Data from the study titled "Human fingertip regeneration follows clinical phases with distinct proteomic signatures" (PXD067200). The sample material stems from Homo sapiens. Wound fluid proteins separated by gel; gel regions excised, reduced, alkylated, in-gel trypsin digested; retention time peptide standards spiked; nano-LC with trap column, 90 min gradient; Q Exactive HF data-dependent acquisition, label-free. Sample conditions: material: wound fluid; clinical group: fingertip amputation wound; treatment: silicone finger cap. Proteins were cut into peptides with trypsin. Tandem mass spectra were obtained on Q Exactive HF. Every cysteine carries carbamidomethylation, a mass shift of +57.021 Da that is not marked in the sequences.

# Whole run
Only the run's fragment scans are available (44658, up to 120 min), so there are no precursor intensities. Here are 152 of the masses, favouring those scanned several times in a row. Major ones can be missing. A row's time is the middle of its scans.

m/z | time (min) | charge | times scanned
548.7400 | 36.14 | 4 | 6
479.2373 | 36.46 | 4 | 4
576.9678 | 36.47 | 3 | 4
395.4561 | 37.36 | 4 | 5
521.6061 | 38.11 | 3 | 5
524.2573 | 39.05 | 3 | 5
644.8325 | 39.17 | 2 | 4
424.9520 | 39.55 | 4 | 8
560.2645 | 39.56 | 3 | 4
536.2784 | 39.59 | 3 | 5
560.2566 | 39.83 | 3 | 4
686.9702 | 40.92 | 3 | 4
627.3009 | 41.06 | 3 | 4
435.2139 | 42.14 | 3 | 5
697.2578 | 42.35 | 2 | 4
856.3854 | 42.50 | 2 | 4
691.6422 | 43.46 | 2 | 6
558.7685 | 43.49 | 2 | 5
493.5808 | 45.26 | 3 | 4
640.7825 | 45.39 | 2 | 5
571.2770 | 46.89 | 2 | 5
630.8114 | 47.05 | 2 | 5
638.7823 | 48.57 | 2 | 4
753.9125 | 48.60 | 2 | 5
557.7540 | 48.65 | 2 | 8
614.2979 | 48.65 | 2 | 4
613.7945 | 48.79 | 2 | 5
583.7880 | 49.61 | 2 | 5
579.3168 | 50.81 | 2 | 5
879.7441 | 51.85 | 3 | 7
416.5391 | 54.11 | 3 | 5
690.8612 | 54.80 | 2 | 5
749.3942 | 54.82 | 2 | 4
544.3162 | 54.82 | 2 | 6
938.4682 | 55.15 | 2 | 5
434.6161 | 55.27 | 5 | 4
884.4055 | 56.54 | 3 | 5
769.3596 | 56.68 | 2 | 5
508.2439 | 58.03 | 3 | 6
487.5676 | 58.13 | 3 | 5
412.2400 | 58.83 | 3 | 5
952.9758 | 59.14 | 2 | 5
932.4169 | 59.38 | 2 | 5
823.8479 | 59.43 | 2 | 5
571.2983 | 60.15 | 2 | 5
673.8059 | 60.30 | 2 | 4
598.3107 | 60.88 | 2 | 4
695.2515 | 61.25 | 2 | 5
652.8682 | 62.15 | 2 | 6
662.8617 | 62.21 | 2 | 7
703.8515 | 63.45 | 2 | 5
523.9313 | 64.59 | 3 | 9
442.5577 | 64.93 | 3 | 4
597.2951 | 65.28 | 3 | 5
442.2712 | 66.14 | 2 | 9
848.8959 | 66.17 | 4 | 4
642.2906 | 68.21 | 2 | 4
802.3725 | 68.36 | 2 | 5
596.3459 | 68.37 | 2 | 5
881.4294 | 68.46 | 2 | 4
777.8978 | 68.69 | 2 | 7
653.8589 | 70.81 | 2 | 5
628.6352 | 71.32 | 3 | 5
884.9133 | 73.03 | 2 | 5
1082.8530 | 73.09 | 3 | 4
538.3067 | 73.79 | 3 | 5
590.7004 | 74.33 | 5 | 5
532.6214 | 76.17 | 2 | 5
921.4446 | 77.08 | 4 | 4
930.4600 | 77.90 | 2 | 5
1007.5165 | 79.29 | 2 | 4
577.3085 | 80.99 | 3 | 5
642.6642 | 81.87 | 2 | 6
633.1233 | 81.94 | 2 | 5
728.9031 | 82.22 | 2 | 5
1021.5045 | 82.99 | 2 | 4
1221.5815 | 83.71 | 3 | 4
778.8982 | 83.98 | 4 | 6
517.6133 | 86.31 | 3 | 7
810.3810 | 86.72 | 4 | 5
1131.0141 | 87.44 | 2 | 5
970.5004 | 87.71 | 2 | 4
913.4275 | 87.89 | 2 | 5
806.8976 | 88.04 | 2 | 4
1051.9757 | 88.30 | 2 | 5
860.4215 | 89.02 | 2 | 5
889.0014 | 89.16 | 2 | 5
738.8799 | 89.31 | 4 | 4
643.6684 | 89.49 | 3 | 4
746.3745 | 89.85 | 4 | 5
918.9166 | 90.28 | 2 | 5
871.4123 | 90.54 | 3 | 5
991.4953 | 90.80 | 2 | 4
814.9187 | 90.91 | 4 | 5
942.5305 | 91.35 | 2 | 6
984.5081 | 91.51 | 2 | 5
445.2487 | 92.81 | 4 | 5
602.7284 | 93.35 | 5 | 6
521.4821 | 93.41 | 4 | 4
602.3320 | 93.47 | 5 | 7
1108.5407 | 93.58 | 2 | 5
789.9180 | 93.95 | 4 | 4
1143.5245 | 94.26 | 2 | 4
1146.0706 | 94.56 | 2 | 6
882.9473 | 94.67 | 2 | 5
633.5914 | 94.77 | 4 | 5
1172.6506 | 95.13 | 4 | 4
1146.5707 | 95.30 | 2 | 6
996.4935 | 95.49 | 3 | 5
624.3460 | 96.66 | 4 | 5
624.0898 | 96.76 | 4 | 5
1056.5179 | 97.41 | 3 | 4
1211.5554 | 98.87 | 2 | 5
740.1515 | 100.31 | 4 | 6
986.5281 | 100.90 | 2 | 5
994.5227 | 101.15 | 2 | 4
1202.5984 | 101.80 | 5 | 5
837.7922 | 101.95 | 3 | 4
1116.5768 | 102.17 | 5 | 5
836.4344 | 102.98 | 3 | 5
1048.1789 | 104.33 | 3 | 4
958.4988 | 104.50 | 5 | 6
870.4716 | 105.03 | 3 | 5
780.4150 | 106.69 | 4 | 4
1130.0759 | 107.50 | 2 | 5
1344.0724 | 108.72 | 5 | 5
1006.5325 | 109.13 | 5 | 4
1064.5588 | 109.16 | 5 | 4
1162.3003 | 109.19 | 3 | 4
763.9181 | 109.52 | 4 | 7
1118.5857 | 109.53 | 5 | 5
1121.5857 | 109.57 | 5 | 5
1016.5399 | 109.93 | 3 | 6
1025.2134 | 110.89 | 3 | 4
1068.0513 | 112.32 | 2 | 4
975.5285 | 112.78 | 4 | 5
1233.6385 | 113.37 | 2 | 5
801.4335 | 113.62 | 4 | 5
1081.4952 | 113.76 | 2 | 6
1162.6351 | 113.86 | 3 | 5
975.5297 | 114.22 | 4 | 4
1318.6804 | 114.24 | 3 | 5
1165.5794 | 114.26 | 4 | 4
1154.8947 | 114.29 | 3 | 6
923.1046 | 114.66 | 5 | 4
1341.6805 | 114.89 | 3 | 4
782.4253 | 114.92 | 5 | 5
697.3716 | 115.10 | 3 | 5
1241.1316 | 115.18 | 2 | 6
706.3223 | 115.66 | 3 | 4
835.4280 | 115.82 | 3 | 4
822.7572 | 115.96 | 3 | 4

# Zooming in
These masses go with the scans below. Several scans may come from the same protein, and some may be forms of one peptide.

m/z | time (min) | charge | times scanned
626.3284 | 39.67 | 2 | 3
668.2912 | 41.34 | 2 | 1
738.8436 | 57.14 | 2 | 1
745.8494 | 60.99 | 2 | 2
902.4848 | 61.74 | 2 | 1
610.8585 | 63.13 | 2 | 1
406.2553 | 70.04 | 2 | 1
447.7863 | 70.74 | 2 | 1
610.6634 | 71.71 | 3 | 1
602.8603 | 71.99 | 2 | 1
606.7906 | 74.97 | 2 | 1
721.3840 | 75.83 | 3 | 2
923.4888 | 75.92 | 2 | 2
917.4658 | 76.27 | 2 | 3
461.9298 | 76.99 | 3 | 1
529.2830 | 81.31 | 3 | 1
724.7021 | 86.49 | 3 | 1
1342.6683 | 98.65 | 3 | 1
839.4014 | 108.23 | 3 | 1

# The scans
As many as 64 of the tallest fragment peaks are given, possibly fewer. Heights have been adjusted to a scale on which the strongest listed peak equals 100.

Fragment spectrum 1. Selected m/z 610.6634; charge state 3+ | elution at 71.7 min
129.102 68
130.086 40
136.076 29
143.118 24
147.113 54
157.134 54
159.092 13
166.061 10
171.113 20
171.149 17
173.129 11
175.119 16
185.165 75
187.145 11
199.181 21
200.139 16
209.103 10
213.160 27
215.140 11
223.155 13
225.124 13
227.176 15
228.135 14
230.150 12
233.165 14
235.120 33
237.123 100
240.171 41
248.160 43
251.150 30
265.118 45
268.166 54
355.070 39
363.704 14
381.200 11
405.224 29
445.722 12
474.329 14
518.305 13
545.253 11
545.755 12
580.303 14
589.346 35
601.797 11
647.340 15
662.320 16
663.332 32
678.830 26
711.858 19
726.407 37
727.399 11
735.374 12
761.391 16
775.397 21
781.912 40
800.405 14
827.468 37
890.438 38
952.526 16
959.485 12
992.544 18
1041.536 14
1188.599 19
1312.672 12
Interpreted peaks:
129.102,y_1-H2O
130.086,y_1-NH3
147.113,y_1
230.150,y_2-H2O
240.171,a_2
248.160,y_2
268.166,b_2
381.200,b_6²⁺
405.224,b_3
445.722,b_7²⁺
474.329,y_4
518.305,b_4
678.830,b_11²⁺
726.407,y_6
735.374,b_12²⁺
761.391,b_6
781.912,y_13²⁺
827.468,y_7
890.438,b_7
1312.672,y_11
Leading candidate: [Delta:H(2)C(2)]-LQHLENELTHDIITK
Confidence: 85%
Other contenders: something unlisted (prob. 15%)

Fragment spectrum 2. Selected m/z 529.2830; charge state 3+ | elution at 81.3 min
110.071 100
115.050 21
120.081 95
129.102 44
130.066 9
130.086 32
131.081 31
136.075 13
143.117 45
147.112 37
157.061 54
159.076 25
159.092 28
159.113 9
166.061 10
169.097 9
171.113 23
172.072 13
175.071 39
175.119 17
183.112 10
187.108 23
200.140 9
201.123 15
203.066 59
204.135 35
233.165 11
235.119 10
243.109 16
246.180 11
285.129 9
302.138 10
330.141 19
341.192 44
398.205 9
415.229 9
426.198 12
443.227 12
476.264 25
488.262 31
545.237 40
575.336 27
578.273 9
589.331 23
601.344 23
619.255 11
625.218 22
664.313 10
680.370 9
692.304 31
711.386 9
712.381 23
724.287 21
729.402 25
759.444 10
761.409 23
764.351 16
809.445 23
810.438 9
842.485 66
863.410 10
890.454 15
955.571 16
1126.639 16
Interpreted peaks:
110.071,imm(H)
120.081,imm(F)
129.102,y_1-H2O
130.086,y_1-NH3
131.081,int SA-CO
147.112,y_1
159.076,int SA
172.072,int GN
175.071,a_2
187.108,y_2-NH3
203.066,b_2
204.135,y_2
243.109,int AGN
302.138,b_3
330.141,int SAGN
341.192,y_3
488.262,y_4
601.344,y_5
712.381,y_6-NH3
729.402,y_6
842.485,y_7
955.571,y_8
1126.639,y_10
Leading candidate: SDVSAGNILQLFHGK
Confidence: 99%
Other contenders: none

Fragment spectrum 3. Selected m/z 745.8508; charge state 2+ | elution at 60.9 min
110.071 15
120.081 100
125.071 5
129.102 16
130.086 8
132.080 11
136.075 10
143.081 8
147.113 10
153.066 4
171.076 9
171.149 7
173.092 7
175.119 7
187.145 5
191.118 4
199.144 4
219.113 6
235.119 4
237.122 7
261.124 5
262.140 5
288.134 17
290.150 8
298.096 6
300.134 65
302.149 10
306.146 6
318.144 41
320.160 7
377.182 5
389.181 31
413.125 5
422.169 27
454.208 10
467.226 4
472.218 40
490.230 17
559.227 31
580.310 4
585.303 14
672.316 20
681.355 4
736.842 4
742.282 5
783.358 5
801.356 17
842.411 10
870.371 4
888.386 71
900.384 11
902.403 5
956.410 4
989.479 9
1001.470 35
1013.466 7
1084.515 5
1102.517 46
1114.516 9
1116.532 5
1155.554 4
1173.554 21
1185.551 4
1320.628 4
Interpreted peaks: no assignments
Leading candidate: no peptide assigned

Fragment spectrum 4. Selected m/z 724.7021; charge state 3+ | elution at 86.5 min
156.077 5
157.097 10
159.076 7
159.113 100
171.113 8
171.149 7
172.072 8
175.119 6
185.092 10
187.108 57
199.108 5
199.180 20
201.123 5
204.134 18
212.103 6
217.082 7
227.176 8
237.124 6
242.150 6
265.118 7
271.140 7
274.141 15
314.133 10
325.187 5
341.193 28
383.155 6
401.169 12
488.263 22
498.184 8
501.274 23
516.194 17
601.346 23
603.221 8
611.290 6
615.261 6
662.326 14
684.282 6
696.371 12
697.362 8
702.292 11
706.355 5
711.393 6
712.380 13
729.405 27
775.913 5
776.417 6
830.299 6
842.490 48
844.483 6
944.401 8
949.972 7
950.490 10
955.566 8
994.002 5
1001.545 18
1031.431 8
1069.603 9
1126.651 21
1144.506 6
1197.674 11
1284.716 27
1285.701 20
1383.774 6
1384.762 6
Compared with scan 2, this peptide measures about 586.26 Da heavier. The peaks in common include that scan's y_2, y_3, y_4, y_5, y_6, y_7 and y_8.
Interpreted peaks:
157.097,int SP-CO
159.076,int SA
159.113,a_2
171.113,int PT-CO
172.072,int GN
185.092,int SP
187.108,b_2
199.108,int PT
199.180,int IL-CO
204.134,y_2
217.082,int TD
227.176,int IL
242.150,int LQ
274.141,b_3
314.133,int PTD
341.193,y_3
401.169,int SPTD
488.263,y_4
516.194,int PTDSD
601.346,y_5
615.261,int PTDSDV
712.380,y_6-NH3
729.405,y_6
842.490,y_7
955.566,y_8
1197.674,y_11
1284.716,y_12
1383.774,y_13
Leading candidate: SVSPTDSDVSAGNILQLFHGK
Confidence: 99%
Other contenders: none

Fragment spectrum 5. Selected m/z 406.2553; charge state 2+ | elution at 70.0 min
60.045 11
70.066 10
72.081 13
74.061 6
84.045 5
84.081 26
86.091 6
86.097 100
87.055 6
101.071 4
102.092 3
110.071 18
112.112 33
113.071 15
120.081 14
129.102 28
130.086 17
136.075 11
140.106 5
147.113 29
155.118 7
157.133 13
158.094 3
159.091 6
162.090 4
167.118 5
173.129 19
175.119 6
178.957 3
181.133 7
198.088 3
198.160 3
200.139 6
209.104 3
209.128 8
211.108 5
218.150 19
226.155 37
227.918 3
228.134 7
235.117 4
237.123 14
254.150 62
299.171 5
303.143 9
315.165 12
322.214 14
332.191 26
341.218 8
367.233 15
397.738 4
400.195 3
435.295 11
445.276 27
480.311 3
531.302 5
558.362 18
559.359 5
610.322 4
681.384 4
Interpreted peaks:
84.081,imm(K-NH3)
86.097,imm(L/I)
87.055,imm(N)
112.112,a_1
129.102,y_1-H2O
130.086,y_1-NH3
140.106,b_1
147.113,y_1
200.139,y_2-H2O
218.150,y_2
226.155,a_2
228.134,int NI
237.123,b_2-NH3
254.150,b_2
299.171,int LNA
315.165,y_3-NH3
332.191,y_3
341.218,int NIL
367.233,b_3
397.738,parent-NH3²⁺
445.276,y_4
480.311,b_4
558.362,y_5
Leading candidate: [Delta:H(2)C(2)]-LNILNAK
Confidence: 80%
Other contenders: something unlisted (prob. 20%)

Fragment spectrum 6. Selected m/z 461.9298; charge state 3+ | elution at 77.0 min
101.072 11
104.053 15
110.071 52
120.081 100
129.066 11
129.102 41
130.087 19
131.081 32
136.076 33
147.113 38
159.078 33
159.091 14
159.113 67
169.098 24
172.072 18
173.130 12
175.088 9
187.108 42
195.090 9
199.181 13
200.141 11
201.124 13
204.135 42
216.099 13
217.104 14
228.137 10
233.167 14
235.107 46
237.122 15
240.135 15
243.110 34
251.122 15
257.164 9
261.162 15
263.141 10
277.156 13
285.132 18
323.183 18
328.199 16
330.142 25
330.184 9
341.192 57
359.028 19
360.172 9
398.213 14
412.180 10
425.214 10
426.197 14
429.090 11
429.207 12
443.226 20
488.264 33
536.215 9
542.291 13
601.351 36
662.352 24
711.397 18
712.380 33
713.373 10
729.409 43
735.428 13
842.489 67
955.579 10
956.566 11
Compared with scan 2, the neutral mass is about 202.06 Da lighter. Recurring here: that scan's y_1, y_2, y_3, y_4, y_5, y_6, y_7 and y_8.
Interpreted peaks:
101.072,imm(Q)
110.071,imm(H)
120.081,imm(F)
129.066,int AG
129.102,y_1-H2O
130.087,y_1-NH3
131.081,int SA-CO
147.113,y_1
159.078,int SA
159.113,a_2
169.098,b_2-H2O
172.072,int GN
187.108,b_2
195.090,int HG
200.141,int NI-CO
204.135,y_2
216.099,int SAG
228.137,int NI
233.167,int LF-CO
240.135,b_3-H2O
243.110,int AGN
261.162,int LF
323.183,y_3-H2O
330.142,int SAGN
341.192,y_3
412.180,b_5-NH3
429.207,b_5
488.264,y_4
542.291,b_6
601.351,y_5
712.380,y_6-NH3
729.409,y_6
842.489,y_7
955.579,y_8
Leading candidate: VSAGNILQLFHGK
Confidence: 99%
Other contenders: none

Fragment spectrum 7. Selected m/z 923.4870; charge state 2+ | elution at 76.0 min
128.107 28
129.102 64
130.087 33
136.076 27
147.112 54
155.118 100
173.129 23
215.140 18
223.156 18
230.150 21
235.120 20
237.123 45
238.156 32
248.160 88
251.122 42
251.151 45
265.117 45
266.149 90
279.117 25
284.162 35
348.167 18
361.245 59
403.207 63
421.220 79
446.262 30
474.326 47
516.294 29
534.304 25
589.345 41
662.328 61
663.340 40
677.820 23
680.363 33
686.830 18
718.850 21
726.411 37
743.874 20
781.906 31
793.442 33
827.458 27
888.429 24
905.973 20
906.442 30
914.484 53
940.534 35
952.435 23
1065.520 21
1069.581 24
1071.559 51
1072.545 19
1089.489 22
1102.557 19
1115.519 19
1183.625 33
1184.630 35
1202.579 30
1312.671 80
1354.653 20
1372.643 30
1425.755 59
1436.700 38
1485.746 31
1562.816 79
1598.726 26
Relative to scan 1, this peptide measures about 15.99 Da heavier. The peaks in common include scan 1's y_1, y_2, y_4, y_6, y_7, y_11 and y_13²⁺. Shifted by that mass, divided by the ion's charge: scan 1's b_2 to 284.162, b_3 to 421.220, b_4 to 534.304, b_7 to 906.442, b_11²⁺ to 686.830.
Interpreted peaks:
128.107,a_1
129.102,y_1-H2O
130.087,y_1-NH3
147.112,y_1
215.140,int LT
223.156,int HL-CO
230.150,y_2-H2O
248.160,y_2
251.151,int HL
266.149,b_2-H2O
284.162,b_2
361.245,y_3
403.207,b_3-H2O
421.220,b_3
474.326,y_4
516.294,b_4-H2O
534.304,b_4
589.345,y_5
663.340,b_5
677.820,b_11-H2O²⁺
686.830,b_11²⁺
726.411,y_6
781.906,y_13²⁺
827.458,y_7
888.429,b_7-H2O
906.442,b_7
914.484,parent-H2O²⁺
940.534,y_8
1069.581,y_9
1102.557,b_9-H2O
1183.625,y_10
1184.630,y_10+i
1312.671,y_11
1354.653,b_11-H2O
1372.643,b_11
1425.755,y_12
1485.746,b_12
1562.816,y_13
Leading candidate: [Acetyl]-LQHLENELTHDIITK
Confidence: 80%
Other contenders: something unlisted (prob. 20%)

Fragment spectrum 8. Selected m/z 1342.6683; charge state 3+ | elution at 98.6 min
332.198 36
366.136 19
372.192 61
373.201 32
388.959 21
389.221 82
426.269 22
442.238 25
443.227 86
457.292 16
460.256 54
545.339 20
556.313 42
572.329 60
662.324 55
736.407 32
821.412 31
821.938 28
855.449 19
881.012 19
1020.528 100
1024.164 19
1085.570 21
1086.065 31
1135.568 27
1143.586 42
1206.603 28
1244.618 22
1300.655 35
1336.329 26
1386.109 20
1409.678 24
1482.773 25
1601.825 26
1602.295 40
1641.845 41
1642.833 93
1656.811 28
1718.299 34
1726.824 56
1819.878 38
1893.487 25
Interpreted peaks:
332.198,int LFA
372.192,b_3-NH3
389.221,b_3
442.238,b_4-H2O
443.227,b_4-NH3
460.256,b_4
556.313,b_5-NH3
572.329,y_4
736.407,b_6
1020.528,y_8
1086.065,y_18²⁺
1135.568,y_9
1143.586,y_19²⁺
1206.603,y_10
1244.618,y_21²⁺
1336.329,parent-H2O³⁺
1642.833,y_14
1718.299,b_31-H2O²⁺
1726.824,y_30²⁺
Leading candidate: QLFALYSGNDVTDISDDRFPKPPEIAN[Deamidated]GYVEHLFR with an M+1 precursor
Confidence: 90%
Other contenders: none

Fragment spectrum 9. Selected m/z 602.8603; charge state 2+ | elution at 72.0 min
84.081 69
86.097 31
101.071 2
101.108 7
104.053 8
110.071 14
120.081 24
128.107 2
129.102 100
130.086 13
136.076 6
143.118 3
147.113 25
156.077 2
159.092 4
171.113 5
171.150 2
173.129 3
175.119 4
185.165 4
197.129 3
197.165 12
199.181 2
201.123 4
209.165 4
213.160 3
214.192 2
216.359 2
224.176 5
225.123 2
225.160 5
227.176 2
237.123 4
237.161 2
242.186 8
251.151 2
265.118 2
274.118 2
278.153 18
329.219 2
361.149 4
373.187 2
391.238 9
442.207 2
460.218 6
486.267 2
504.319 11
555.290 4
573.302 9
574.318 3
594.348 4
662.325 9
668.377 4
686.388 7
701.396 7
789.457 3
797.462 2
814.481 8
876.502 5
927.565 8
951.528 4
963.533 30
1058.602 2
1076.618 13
Interpreted peaks:
84.081,imm(K-NH3)
86.097,imm(L/I)
101.108,a_1
104.053,imm(M)
129.102,y_1-H2O
130.086,y_1-NH3
147.113,y_1
159.092,imm(W)
173.129,int LS-CO
185.165,int VL-CO
199.181,int LL-CO
201.123,int LS
213.160,int VL
214.192,a_2
224.176,b_2-H2O
225.160,b_2-NH3
227.176,int LL
242.186,b_2
274.118,int SW
278.153,y_2
329.219,b_3
361.149,int SSW
373.187,int SWV
391.238,y_3
460.218,int SSWV
486.267,int SWVL
504.319,y_4
594.348,parent-NH3²⁺
701.396,b_6
797.462,b_7-NH3
814.481,b_7
876.502,y_7
927.565,b_8
963.533,y_8
1058.602,b_9
1076.618,y_9
Leading candidate: KLSSWVLLMK
Confidence: 99%
Other contenders: none

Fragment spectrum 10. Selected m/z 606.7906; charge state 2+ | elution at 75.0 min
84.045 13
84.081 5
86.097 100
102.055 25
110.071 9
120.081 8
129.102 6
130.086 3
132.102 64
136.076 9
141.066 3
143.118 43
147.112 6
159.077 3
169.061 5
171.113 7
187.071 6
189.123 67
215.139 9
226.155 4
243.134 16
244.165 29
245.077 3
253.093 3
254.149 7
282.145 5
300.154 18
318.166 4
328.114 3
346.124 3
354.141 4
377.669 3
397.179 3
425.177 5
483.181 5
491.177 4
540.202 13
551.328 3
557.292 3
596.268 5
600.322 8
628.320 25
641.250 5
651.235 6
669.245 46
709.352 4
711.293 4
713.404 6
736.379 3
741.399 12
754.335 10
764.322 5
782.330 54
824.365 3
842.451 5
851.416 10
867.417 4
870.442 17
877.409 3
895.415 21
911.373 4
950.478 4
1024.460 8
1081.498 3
Interpreted peaks:
84.045,imm(E-H2O)
86.097,imm(L/I)
102.055,imm(E)
110.071,imm(H)
132.102,y_1
159.077,a_2
169.061,b_2-H2O
171.113,y_2-H2O
187.071,b_2
189.123,y_2
215.139,int EI-CO
243.134,int EI
245.077,int DE
253.093,int HD
300.154,y_3-H2O
318.166,y_3
354.141,int DTH
425.177,b_4
483.181,int THDE
540.202,b_5
641.250,a_6
651.235,b_6-H2O
669.245,b_6
754.335,a_7
764.322,b_7-H2O
782.330,b_7
867.417,a_8
877.409,b_8-H2O
895.415,b_8
1024.460,b_9
Leading candidate: ADTHDEILEGL
Confidence: 99%
Other contenders: none

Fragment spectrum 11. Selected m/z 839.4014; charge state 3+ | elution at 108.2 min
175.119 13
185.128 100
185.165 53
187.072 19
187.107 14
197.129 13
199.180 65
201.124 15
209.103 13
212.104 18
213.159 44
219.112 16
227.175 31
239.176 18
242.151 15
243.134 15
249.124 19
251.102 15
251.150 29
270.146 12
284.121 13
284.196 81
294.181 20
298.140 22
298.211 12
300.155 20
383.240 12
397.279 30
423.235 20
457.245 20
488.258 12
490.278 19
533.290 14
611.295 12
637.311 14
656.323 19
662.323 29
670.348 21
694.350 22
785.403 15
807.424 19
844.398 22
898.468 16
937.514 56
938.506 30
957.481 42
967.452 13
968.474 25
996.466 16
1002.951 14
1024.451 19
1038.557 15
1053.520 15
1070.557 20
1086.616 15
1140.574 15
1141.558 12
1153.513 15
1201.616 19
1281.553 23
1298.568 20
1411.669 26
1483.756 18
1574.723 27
Interpreted peaks:
187.072,b_2
294.181,y_2
300.155,b_3
457.245,y_3
656.323,b_6
844.398,y_6
957.481,y_7
1070.557,y_8
1201.616,y_9
1298.568,b_12-NH3
Leading candidate: DALENIDPATQM[Oxidation]MILNCIYFK
Confidence: 85%
Other contenders: DALENIDPATQMM[Oxidation]ILNCIYFK (prob. 5%)
The peaks do not settle the modification site.

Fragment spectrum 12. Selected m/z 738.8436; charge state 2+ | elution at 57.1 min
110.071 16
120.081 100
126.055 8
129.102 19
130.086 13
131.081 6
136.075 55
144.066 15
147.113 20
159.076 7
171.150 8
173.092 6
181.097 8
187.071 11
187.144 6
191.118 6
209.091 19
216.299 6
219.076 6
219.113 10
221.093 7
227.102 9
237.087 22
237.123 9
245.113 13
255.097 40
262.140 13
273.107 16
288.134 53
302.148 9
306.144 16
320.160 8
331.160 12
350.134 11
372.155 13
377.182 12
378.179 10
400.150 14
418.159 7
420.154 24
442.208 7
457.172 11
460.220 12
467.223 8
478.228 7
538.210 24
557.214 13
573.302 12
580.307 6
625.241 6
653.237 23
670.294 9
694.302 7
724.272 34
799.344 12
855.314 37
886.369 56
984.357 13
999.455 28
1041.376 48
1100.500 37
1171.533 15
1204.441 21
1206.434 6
Interpreted peaks:
110.071,imm(H)
120.081,imm(F)
129.102,y_1-H2O
130.086,y_1-NH3
131.081,a_2
147.113,y_1
159.076,b_2
245.113,y_2-NH3
262.140,y_2
288.134,b_3-H2O
302.148,int TFA-H2O
306.144,b_3
320.160,int TFA
377.182,b_4
1100.500,y_9
1171.533,y_10
Leading candidate: GTFAALS[Formyl]ELHCDK
Confidence: 35%
Other contenders: something unlisted (prob. 65%)

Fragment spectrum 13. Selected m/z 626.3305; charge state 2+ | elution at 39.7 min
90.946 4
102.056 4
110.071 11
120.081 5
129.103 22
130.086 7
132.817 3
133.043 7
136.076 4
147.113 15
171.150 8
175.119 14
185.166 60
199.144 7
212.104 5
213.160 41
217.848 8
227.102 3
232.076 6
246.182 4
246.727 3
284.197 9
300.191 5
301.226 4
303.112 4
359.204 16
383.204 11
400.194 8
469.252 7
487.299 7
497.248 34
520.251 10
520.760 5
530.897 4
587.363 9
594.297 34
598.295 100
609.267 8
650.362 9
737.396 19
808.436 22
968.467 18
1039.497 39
Interpreted peaks:
133.043,imm(C(cam))
136.076,imm(Y)
175.119,y_1
185.166,a_2
213.160,b_2
232.076,int AC
284.197,b_3
303.112,int ACA
359.204,y_3
487.299,y_4
520.251,y_9²⁺
650.362,y_5
737.396,y_6
808.436,y_7
968.467,y_8
1039.497,y_9
Leading candidate: IVACASYKPSR
Confidence: 99%
Other contenders: none

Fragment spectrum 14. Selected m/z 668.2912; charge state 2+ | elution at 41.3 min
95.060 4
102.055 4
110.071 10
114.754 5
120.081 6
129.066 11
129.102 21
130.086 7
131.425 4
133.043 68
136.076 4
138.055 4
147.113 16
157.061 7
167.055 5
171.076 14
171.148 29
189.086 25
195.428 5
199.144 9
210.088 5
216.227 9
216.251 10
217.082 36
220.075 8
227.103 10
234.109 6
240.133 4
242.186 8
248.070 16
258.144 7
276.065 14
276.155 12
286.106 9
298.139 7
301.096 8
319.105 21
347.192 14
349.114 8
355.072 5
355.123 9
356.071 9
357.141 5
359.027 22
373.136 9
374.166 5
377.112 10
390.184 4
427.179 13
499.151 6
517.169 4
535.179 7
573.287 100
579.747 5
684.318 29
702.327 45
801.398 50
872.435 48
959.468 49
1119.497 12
Interpreted peaks:
102.055,imm(E)
129.102,y_1-H2O
130.086,y_1-NH3
133.043,imm(C(cam))
147.113,y_1
189.086,a_2
217.082,b_2
220.075,int CS-CO
227.103,int EP
248.070,int CS
258.144,y_2-H2O
276.065,int DC
276.155,y_2
298.139,int PEA
301.096,int CSA-H2O
319.105,int CSA
347.192,y_3
349.114,a_3
377.112,b_3
427.179,int EPEA
517.169,b_5-H2O
535.179,b_5
573.287,y_5
684.318,y_6-H2O
702.327,y_6
801.398,y_7
872.435,y_8
959.468,y_9
1119.497,y_10
Leading candidate: TDCSAVEPEAEK
Confidence: 99%
Other contenders: none

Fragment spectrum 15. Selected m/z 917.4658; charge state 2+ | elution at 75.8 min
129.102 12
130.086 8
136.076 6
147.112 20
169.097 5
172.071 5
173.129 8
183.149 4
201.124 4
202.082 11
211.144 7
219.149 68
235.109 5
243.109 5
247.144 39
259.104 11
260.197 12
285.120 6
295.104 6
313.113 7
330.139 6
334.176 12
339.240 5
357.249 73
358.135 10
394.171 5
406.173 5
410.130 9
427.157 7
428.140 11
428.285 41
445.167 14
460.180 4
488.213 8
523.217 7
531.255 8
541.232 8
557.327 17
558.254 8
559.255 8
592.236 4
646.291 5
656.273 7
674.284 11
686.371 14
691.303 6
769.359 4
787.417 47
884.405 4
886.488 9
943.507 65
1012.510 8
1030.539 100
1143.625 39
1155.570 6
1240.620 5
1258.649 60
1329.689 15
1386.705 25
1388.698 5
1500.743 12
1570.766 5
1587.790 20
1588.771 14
Interpreted peaks:
129.102,y_1-H2O
130.086,y_1-NH3
147.112,y_1
169.097,int AP
172.071,int NG
173.129,int LS-CO
183.149,int PL-CO
201.124,int LS
202.082,int SN
211.144,int PL
219.149,a_2
235.109,int FS
243.109,int NGA
247.144,b_2
259.104,int SNG
260.197,y_2
330.139,int SNGA
334.176,b_3
339.240,y_3-H2O
357.249,y_3
358.135,int NGAD
406.173,int FSNG
428.285,y_4
488.213,b_5-NH3
557.327,y_5
559.255,b_6-NH3
686.371,y_6
691.303,b_7
787.417,y_7
886.488,y_8
943.507,y_9
1030.539,y_10
1143.625,y_11
1258.649,y_12
1329.689,y_13
1386.705,y_14
1500.743,y_15
1570.766,y_16-NH3
1587.790,y_16
Leading candidate: VFSNGADLSGVTEEAPLK
Confidence: 99%
Other contenders: none

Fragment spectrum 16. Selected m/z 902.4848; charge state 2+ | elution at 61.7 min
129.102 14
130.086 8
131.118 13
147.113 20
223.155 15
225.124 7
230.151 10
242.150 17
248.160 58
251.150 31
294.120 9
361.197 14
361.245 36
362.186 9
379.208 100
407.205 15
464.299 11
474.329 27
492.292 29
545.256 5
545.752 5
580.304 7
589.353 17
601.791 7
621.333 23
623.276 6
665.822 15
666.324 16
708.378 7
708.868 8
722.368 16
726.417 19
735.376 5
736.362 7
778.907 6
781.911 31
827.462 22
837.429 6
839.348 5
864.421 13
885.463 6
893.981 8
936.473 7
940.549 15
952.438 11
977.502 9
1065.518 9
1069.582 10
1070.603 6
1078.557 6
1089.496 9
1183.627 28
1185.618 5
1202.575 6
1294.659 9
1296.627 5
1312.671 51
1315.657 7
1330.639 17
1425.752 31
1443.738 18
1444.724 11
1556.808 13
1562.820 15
Relative to scan 1, the neutral mass is about 26.01 Da lighter. The peaks in common include scan 1's y_1, y_2, y_4, y_6, y_7, y_11 and y_13²⁺. Moved by the same mass: scan 1's b_2 to 242.150, b_3 to 379.208, b_4 to 492.292, b_6 to 735.376, b_7 to 864.421.
Interpreted peaks:
129.102,y_1-H2O
130.086,y_1-NH3
147.113,y_1
223.155,int HL-CO
225.124,b_2-NH3
230.151,y_2-H2O
242.150,b_2
248.160,y_2
251.150,int HL
361.197,b_3-H2O
361.245,y_3
362.186,b_3-NH3
379.208,b_3
464.299,a_4
474.329,y_4
492.292,b_4
589.353,y_5
621.333,b_5
665.822,b_11²⁺
666.324,b_11²⁺+i
722.368,b_12²⁺
726.417,y_6
735.376,b_6
778.907,b_13²⁺
781.911,y_13²⁺
827.462,y_7
837.429,y_14-NH3²⁺
864.421,b_7
893.981,parent-NH3²⁺
940.549,y_8
977.502,b_8
1069.582,y_9
1078.557,b_9
1183.627,y_10
1294.659,y_11-H2O
1312.671,y_11
1330.639,b_11
1425.752,y_12
1443.738,b_12
1556.808,b_13
1562.820,y_13
Leading candidate: LQHLENELTHDIITK
Confidence: 99%
Other contenders: none

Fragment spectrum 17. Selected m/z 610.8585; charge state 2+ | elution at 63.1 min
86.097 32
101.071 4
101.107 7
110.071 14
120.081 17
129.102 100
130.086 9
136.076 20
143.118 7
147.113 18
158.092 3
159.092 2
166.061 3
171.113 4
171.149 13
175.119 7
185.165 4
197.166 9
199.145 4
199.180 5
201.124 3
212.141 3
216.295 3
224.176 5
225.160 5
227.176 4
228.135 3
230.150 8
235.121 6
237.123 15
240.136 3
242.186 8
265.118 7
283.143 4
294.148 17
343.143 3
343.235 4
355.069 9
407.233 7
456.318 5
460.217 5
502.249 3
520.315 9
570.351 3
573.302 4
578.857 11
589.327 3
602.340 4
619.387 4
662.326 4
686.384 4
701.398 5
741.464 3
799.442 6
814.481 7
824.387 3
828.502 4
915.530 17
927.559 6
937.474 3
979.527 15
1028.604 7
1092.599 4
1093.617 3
Against scan 9, the neutral mass is about 16.00 Da heavier. Shared peaks include scan 9's b_2, b_6, b_7, b_8 and y_1. Moved by the same mass: that scan's y_2 to 294.148, y_3 to 407.233, y_4 to 520.315, y_8 to 979.527.
Interpreted peaks:
86.097,imm(L/I)
101.107,a_1
129.102,y_1-H2O
130.086,y_1-NH3
147.113,y_1
159.092,imm(W)
224.176,b_2-H2O
225.160,b_2-NH3
230.150,y_2-CH4SO
242.186,b_2
294.148,y_2
343.235,y_3-CH4SO
407.233,y_3
456.318,y_4-CH4SO
460.217,int SSWV
520.315,y_4
578.857,parent-CH4SO²⁺
619.387,y_5
701.398,b_6
741.464,y_6-CH4SO
814.481,b_7
828.502,y_7-CH4SO
915.530,y_8-CH4SO
927.559,b_8
979.527,y_8
Leading candidate: KLSSWVLLM[Oxidation]K
Confidence: 99%
Other contenders: none

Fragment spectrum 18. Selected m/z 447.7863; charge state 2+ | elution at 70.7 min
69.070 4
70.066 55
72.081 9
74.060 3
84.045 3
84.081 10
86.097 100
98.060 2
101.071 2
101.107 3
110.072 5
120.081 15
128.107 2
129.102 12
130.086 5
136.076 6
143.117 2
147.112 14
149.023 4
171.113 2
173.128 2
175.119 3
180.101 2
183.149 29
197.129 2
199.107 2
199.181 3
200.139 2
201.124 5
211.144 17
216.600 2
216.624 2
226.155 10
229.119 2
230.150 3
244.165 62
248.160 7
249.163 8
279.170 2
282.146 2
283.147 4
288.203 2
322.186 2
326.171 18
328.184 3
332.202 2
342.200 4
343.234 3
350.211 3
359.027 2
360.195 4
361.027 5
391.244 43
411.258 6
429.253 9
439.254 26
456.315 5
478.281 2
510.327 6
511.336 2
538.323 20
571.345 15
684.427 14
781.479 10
Interpreted peaks:
70.066,imm(P)
72.081,imm(V)
84.081,imm(K-NH3)
86.097,imm(L/I)
101.107,imm(K)
129.102,y_1-H2O
130.086,y_1-NH3
147.112,y_1
183.149,a_2
197.129,int VP
201.124,int LD-CO
211.144,b_2
226.155,y_2-H2O
229.119,int LD
244.165,y_2
326.171,int PLD
328.184,int DLV
342.200,int LDL
343.234,y_3
391.244,y_7²⁺
411.258,a_4
439.254,b_4
456.315,y_4
538.323,int PLDLV
571.345,y_5
684.427,y_6
781.479,y_7
Leading candidate: IPLDLVPK
Confidence: 99%
Other contenders: none

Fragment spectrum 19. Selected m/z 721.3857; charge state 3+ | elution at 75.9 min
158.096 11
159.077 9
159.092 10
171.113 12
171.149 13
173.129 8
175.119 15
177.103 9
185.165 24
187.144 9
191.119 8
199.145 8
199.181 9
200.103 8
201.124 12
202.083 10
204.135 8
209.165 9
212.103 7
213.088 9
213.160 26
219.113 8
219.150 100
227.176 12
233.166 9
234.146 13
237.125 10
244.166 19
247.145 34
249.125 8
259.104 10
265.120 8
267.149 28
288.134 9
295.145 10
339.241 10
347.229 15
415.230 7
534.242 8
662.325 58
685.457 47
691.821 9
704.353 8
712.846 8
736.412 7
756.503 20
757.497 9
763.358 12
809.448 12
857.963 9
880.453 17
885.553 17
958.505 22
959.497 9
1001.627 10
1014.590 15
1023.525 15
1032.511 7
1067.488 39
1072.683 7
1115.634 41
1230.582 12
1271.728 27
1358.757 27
Compared with scan 15, this peptide measures about 328.22 Da heavier. The peaks in common include that scan's b_2. Shifted by that mass: that scan's y_3 to 685.457 (y_6 here), y_4 to 756.503 (y_7 here), y_5 to 885.553 (y_8 here), y_6 to 1014.590 (y_9 here), y_7 to 1115.634 (y_10 here).
Interpreted peaks:
173.129,int LS-CO
201.124,int LS
202.083,int SN
219.150,a_2
234.146,y_2
247.145,b_2
259.104,int SNG
339.241,int PLK
347.229,y_3
685.457,y_6
756.503,y_7
857.963,y_17²⁺
885.553,y_8
958.505,y_19²⁺
1014.590,y_9
1023.525,y_20-NH3²⁺
1115.634,y_10
1271.728,y_12
1358.757,y_13
Leading candidate: VFSNGADLSGVTEEAPLKLSK
Confidence: 99%
Other contenders: none

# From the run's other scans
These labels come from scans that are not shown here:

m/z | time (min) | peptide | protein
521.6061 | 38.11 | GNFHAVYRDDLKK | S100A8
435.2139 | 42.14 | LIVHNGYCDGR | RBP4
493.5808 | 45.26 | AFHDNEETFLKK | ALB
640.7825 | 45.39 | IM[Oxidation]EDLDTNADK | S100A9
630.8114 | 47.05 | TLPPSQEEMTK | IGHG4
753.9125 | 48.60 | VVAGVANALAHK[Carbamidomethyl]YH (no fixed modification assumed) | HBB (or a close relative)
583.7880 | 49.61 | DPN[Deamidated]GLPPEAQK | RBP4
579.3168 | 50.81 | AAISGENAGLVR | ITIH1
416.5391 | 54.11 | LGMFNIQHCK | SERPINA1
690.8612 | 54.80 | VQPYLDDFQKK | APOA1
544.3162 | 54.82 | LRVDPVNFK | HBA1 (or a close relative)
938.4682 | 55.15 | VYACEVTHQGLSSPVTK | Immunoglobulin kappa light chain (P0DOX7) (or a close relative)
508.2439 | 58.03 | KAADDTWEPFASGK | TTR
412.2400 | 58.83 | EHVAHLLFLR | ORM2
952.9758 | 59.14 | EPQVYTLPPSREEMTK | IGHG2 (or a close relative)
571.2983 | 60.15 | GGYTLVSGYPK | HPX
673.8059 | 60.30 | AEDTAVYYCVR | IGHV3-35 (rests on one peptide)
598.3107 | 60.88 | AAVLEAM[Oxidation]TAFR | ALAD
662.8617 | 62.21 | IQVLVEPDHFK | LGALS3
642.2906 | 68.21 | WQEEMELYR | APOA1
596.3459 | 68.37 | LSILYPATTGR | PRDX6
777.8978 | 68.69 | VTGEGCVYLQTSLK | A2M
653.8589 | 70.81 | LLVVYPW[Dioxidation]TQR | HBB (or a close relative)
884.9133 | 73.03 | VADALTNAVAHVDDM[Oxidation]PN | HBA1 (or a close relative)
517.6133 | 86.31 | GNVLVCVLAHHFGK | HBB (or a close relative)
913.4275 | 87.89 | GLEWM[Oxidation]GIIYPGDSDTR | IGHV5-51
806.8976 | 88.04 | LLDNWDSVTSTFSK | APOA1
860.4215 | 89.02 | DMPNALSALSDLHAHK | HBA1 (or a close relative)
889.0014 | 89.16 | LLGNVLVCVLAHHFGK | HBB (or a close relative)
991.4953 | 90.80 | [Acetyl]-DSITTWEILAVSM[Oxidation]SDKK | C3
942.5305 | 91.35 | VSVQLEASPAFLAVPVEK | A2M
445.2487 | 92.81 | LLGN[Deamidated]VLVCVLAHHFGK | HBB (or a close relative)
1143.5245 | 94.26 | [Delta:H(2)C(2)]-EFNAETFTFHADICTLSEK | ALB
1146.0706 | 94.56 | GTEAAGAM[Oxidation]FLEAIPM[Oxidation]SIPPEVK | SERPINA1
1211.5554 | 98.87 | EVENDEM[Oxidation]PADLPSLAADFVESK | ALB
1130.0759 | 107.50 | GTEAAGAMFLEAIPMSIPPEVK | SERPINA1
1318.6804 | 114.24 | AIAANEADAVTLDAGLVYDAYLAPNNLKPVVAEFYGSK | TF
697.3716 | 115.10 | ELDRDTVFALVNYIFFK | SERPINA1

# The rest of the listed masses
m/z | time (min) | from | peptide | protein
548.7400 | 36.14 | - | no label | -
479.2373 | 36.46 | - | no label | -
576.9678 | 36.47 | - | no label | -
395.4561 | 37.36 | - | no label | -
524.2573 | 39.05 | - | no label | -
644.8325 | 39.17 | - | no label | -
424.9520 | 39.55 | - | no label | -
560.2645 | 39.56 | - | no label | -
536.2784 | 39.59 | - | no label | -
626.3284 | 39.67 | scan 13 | IVACASYKPSR | C5
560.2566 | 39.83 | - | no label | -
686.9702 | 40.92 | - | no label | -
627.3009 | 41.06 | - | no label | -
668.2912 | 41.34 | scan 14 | TDCSAVEPEAEK | HRG
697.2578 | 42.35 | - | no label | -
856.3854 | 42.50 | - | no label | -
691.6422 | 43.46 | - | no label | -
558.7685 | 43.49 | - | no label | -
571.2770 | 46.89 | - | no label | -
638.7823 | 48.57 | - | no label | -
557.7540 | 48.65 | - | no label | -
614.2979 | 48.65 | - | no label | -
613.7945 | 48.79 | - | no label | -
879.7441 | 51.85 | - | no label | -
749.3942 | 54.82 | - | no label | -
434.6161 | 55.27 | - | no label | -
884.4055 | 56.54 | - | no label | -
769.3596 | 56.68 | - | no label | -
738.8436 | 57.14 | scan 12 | GTFAALS[Formyl]ELHCDK (only a guess) | HBB of Bos taurus (or a close relative), a contaminant, if the peptide is right
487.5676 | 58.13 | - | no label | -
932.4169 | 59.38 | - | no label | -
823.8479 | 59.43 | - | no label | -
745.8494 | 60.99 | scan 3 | no label | -
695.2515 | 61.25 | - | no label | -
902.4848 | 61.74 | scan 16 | LQHLENELTHDIITK | SERPINA1
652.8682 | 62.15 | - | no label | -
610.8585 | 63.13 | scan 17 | KLSSWVLLM[Oxidation]K | SERPINA1
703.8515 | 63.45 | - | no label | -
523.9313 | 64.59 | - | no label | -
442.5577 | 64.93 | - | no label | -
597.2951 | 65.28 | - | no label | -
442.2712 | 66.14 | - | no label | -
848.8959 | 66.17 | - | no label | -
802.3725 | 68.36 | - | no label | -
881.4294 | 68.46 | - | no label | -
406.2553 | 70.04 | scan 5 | [Delta:H(2)C(2)]-LNILNAK (uncertain) | SERPIND1, if the peptide is right
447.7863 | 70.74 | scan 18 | IPLDLVPK | C5
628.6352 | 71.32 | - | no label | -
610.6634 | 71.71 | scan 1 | [Delta:H(2)C(2)]-LQHLENELTHDIITK | SERPINA1
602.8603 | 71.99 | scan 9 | KLSSWVLLMK | SERPINA1
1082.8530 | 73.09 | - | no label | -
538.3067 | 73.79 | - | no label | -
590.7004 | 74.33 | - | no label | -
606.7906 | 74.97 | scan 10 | ADTHDEILEGL | SERPINA1
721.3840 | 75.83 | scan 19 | VFSNGADLSGVTEEAPLKLSK | SERPINA1
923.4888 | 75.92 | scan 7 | [Acetyl]-LQHLENELTHDIITK (uncertain) | SERPINA1, if the peptide is right
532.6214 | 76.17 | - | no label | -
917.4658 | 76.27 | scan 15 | VFSNGADLSGVTEEAPLK | SERPINA1
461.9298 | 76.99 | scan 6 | VSAGNILQLFHGK | SERPIND1
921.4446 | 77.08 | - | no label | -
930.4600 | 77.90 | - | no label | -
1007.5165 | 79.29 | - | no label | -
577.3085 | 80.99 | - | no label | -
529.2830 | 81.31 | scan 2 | SDVSAGNILQLFHGK | SERPIND1
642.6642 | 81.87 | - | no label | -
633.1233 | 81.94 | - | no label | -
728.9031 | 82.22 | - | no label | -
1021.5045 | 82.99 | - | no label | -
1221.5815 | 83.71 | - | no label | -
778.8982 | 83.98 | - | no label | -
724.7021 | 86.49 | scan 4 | SVSPTDSDVSAGNILQLFHGK | SERPIND1
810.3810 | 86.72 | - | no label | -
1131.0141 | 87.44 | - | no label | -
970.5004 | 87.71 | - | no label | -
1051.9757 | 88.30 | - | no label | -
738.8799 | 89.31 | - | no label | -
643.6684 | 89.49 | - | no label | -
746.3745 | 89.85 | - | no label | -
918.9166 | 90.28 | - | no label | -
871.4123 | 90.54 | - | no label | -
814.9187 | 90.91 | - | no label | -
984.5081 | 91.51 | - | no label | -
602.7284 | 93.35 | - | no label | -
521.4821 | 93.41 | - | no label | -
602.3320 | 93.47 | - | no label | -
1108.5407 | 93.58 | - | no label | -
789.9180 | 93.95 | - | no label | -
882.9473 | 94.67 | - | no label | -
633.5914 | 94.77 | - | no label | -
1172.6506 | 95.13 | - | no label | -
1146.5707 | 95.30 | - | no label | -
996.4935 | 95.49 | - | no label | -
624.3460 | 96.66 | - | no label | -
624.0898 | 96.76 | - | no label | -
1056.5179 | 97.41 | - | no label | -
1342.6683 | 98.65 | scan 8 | QLFALYSGNDVTDISDDRFPKPPEIAN[Deamidated]GYVEHLFR with an M+1 precursor | HPR
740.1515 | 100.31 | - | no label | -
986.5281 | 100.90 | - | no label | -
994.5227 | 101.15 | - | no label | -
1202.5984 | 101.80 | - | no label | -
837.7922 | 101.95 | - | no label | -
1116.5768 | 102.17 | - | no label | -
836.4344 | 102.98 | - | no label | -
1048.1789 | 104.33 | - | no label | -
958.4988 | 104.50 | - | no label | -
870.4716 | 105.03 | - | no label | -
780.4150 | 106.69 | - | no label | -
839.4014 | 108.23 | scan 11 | DALENIDPATQM[Oxidation]MILNCIYFK (site uncertain) | SERPIND1
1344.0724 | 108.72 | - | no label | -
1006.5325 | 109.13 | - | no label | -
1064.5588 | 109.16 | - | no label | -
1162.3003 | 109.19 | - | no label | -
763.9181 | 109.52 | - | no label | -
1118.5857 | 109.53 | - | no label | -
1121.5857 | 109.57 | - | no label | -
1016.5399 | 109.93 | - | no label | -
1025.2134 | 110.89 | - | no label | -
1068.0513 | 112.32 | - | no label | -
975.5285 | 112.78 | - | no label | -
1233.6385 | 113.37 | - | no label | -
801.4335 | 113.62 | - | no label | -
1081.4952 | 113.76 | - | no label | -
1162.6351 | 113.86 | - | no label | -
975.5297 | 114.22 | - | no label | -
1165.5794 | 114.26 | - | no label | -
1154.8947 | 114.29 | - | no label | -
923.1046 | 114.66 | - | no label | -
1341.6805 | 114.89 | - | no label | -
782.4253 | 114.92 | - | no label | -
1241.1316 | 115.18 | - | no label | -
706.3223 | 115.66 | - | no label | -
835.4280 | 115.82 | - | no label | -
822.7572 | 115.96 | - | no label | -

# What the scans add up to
- Scans 1, 9, 10, 15, 16, 17 and 19: 5 peptides of Alpha-1-antitrypsin (SERPINA1, P01009). These scans cover residues 94-104, 258-267, 284-298 and 335-355 of its 418 residues. Scan 7 may belong here too.
- Scans 2, 4, 6 and 11: 4 peptides of Heparin cofactor 2 (SERPIND1, P05546). These scans cover residues 100-120 and 276-296 of its 499 residues. Scan 5 may belong here too.
- Scans 13 and 18: 2 peptides of Complement C5 (C5, P01031). These scans cover residues 963-970 and 1402-1412 of its 1676 residues.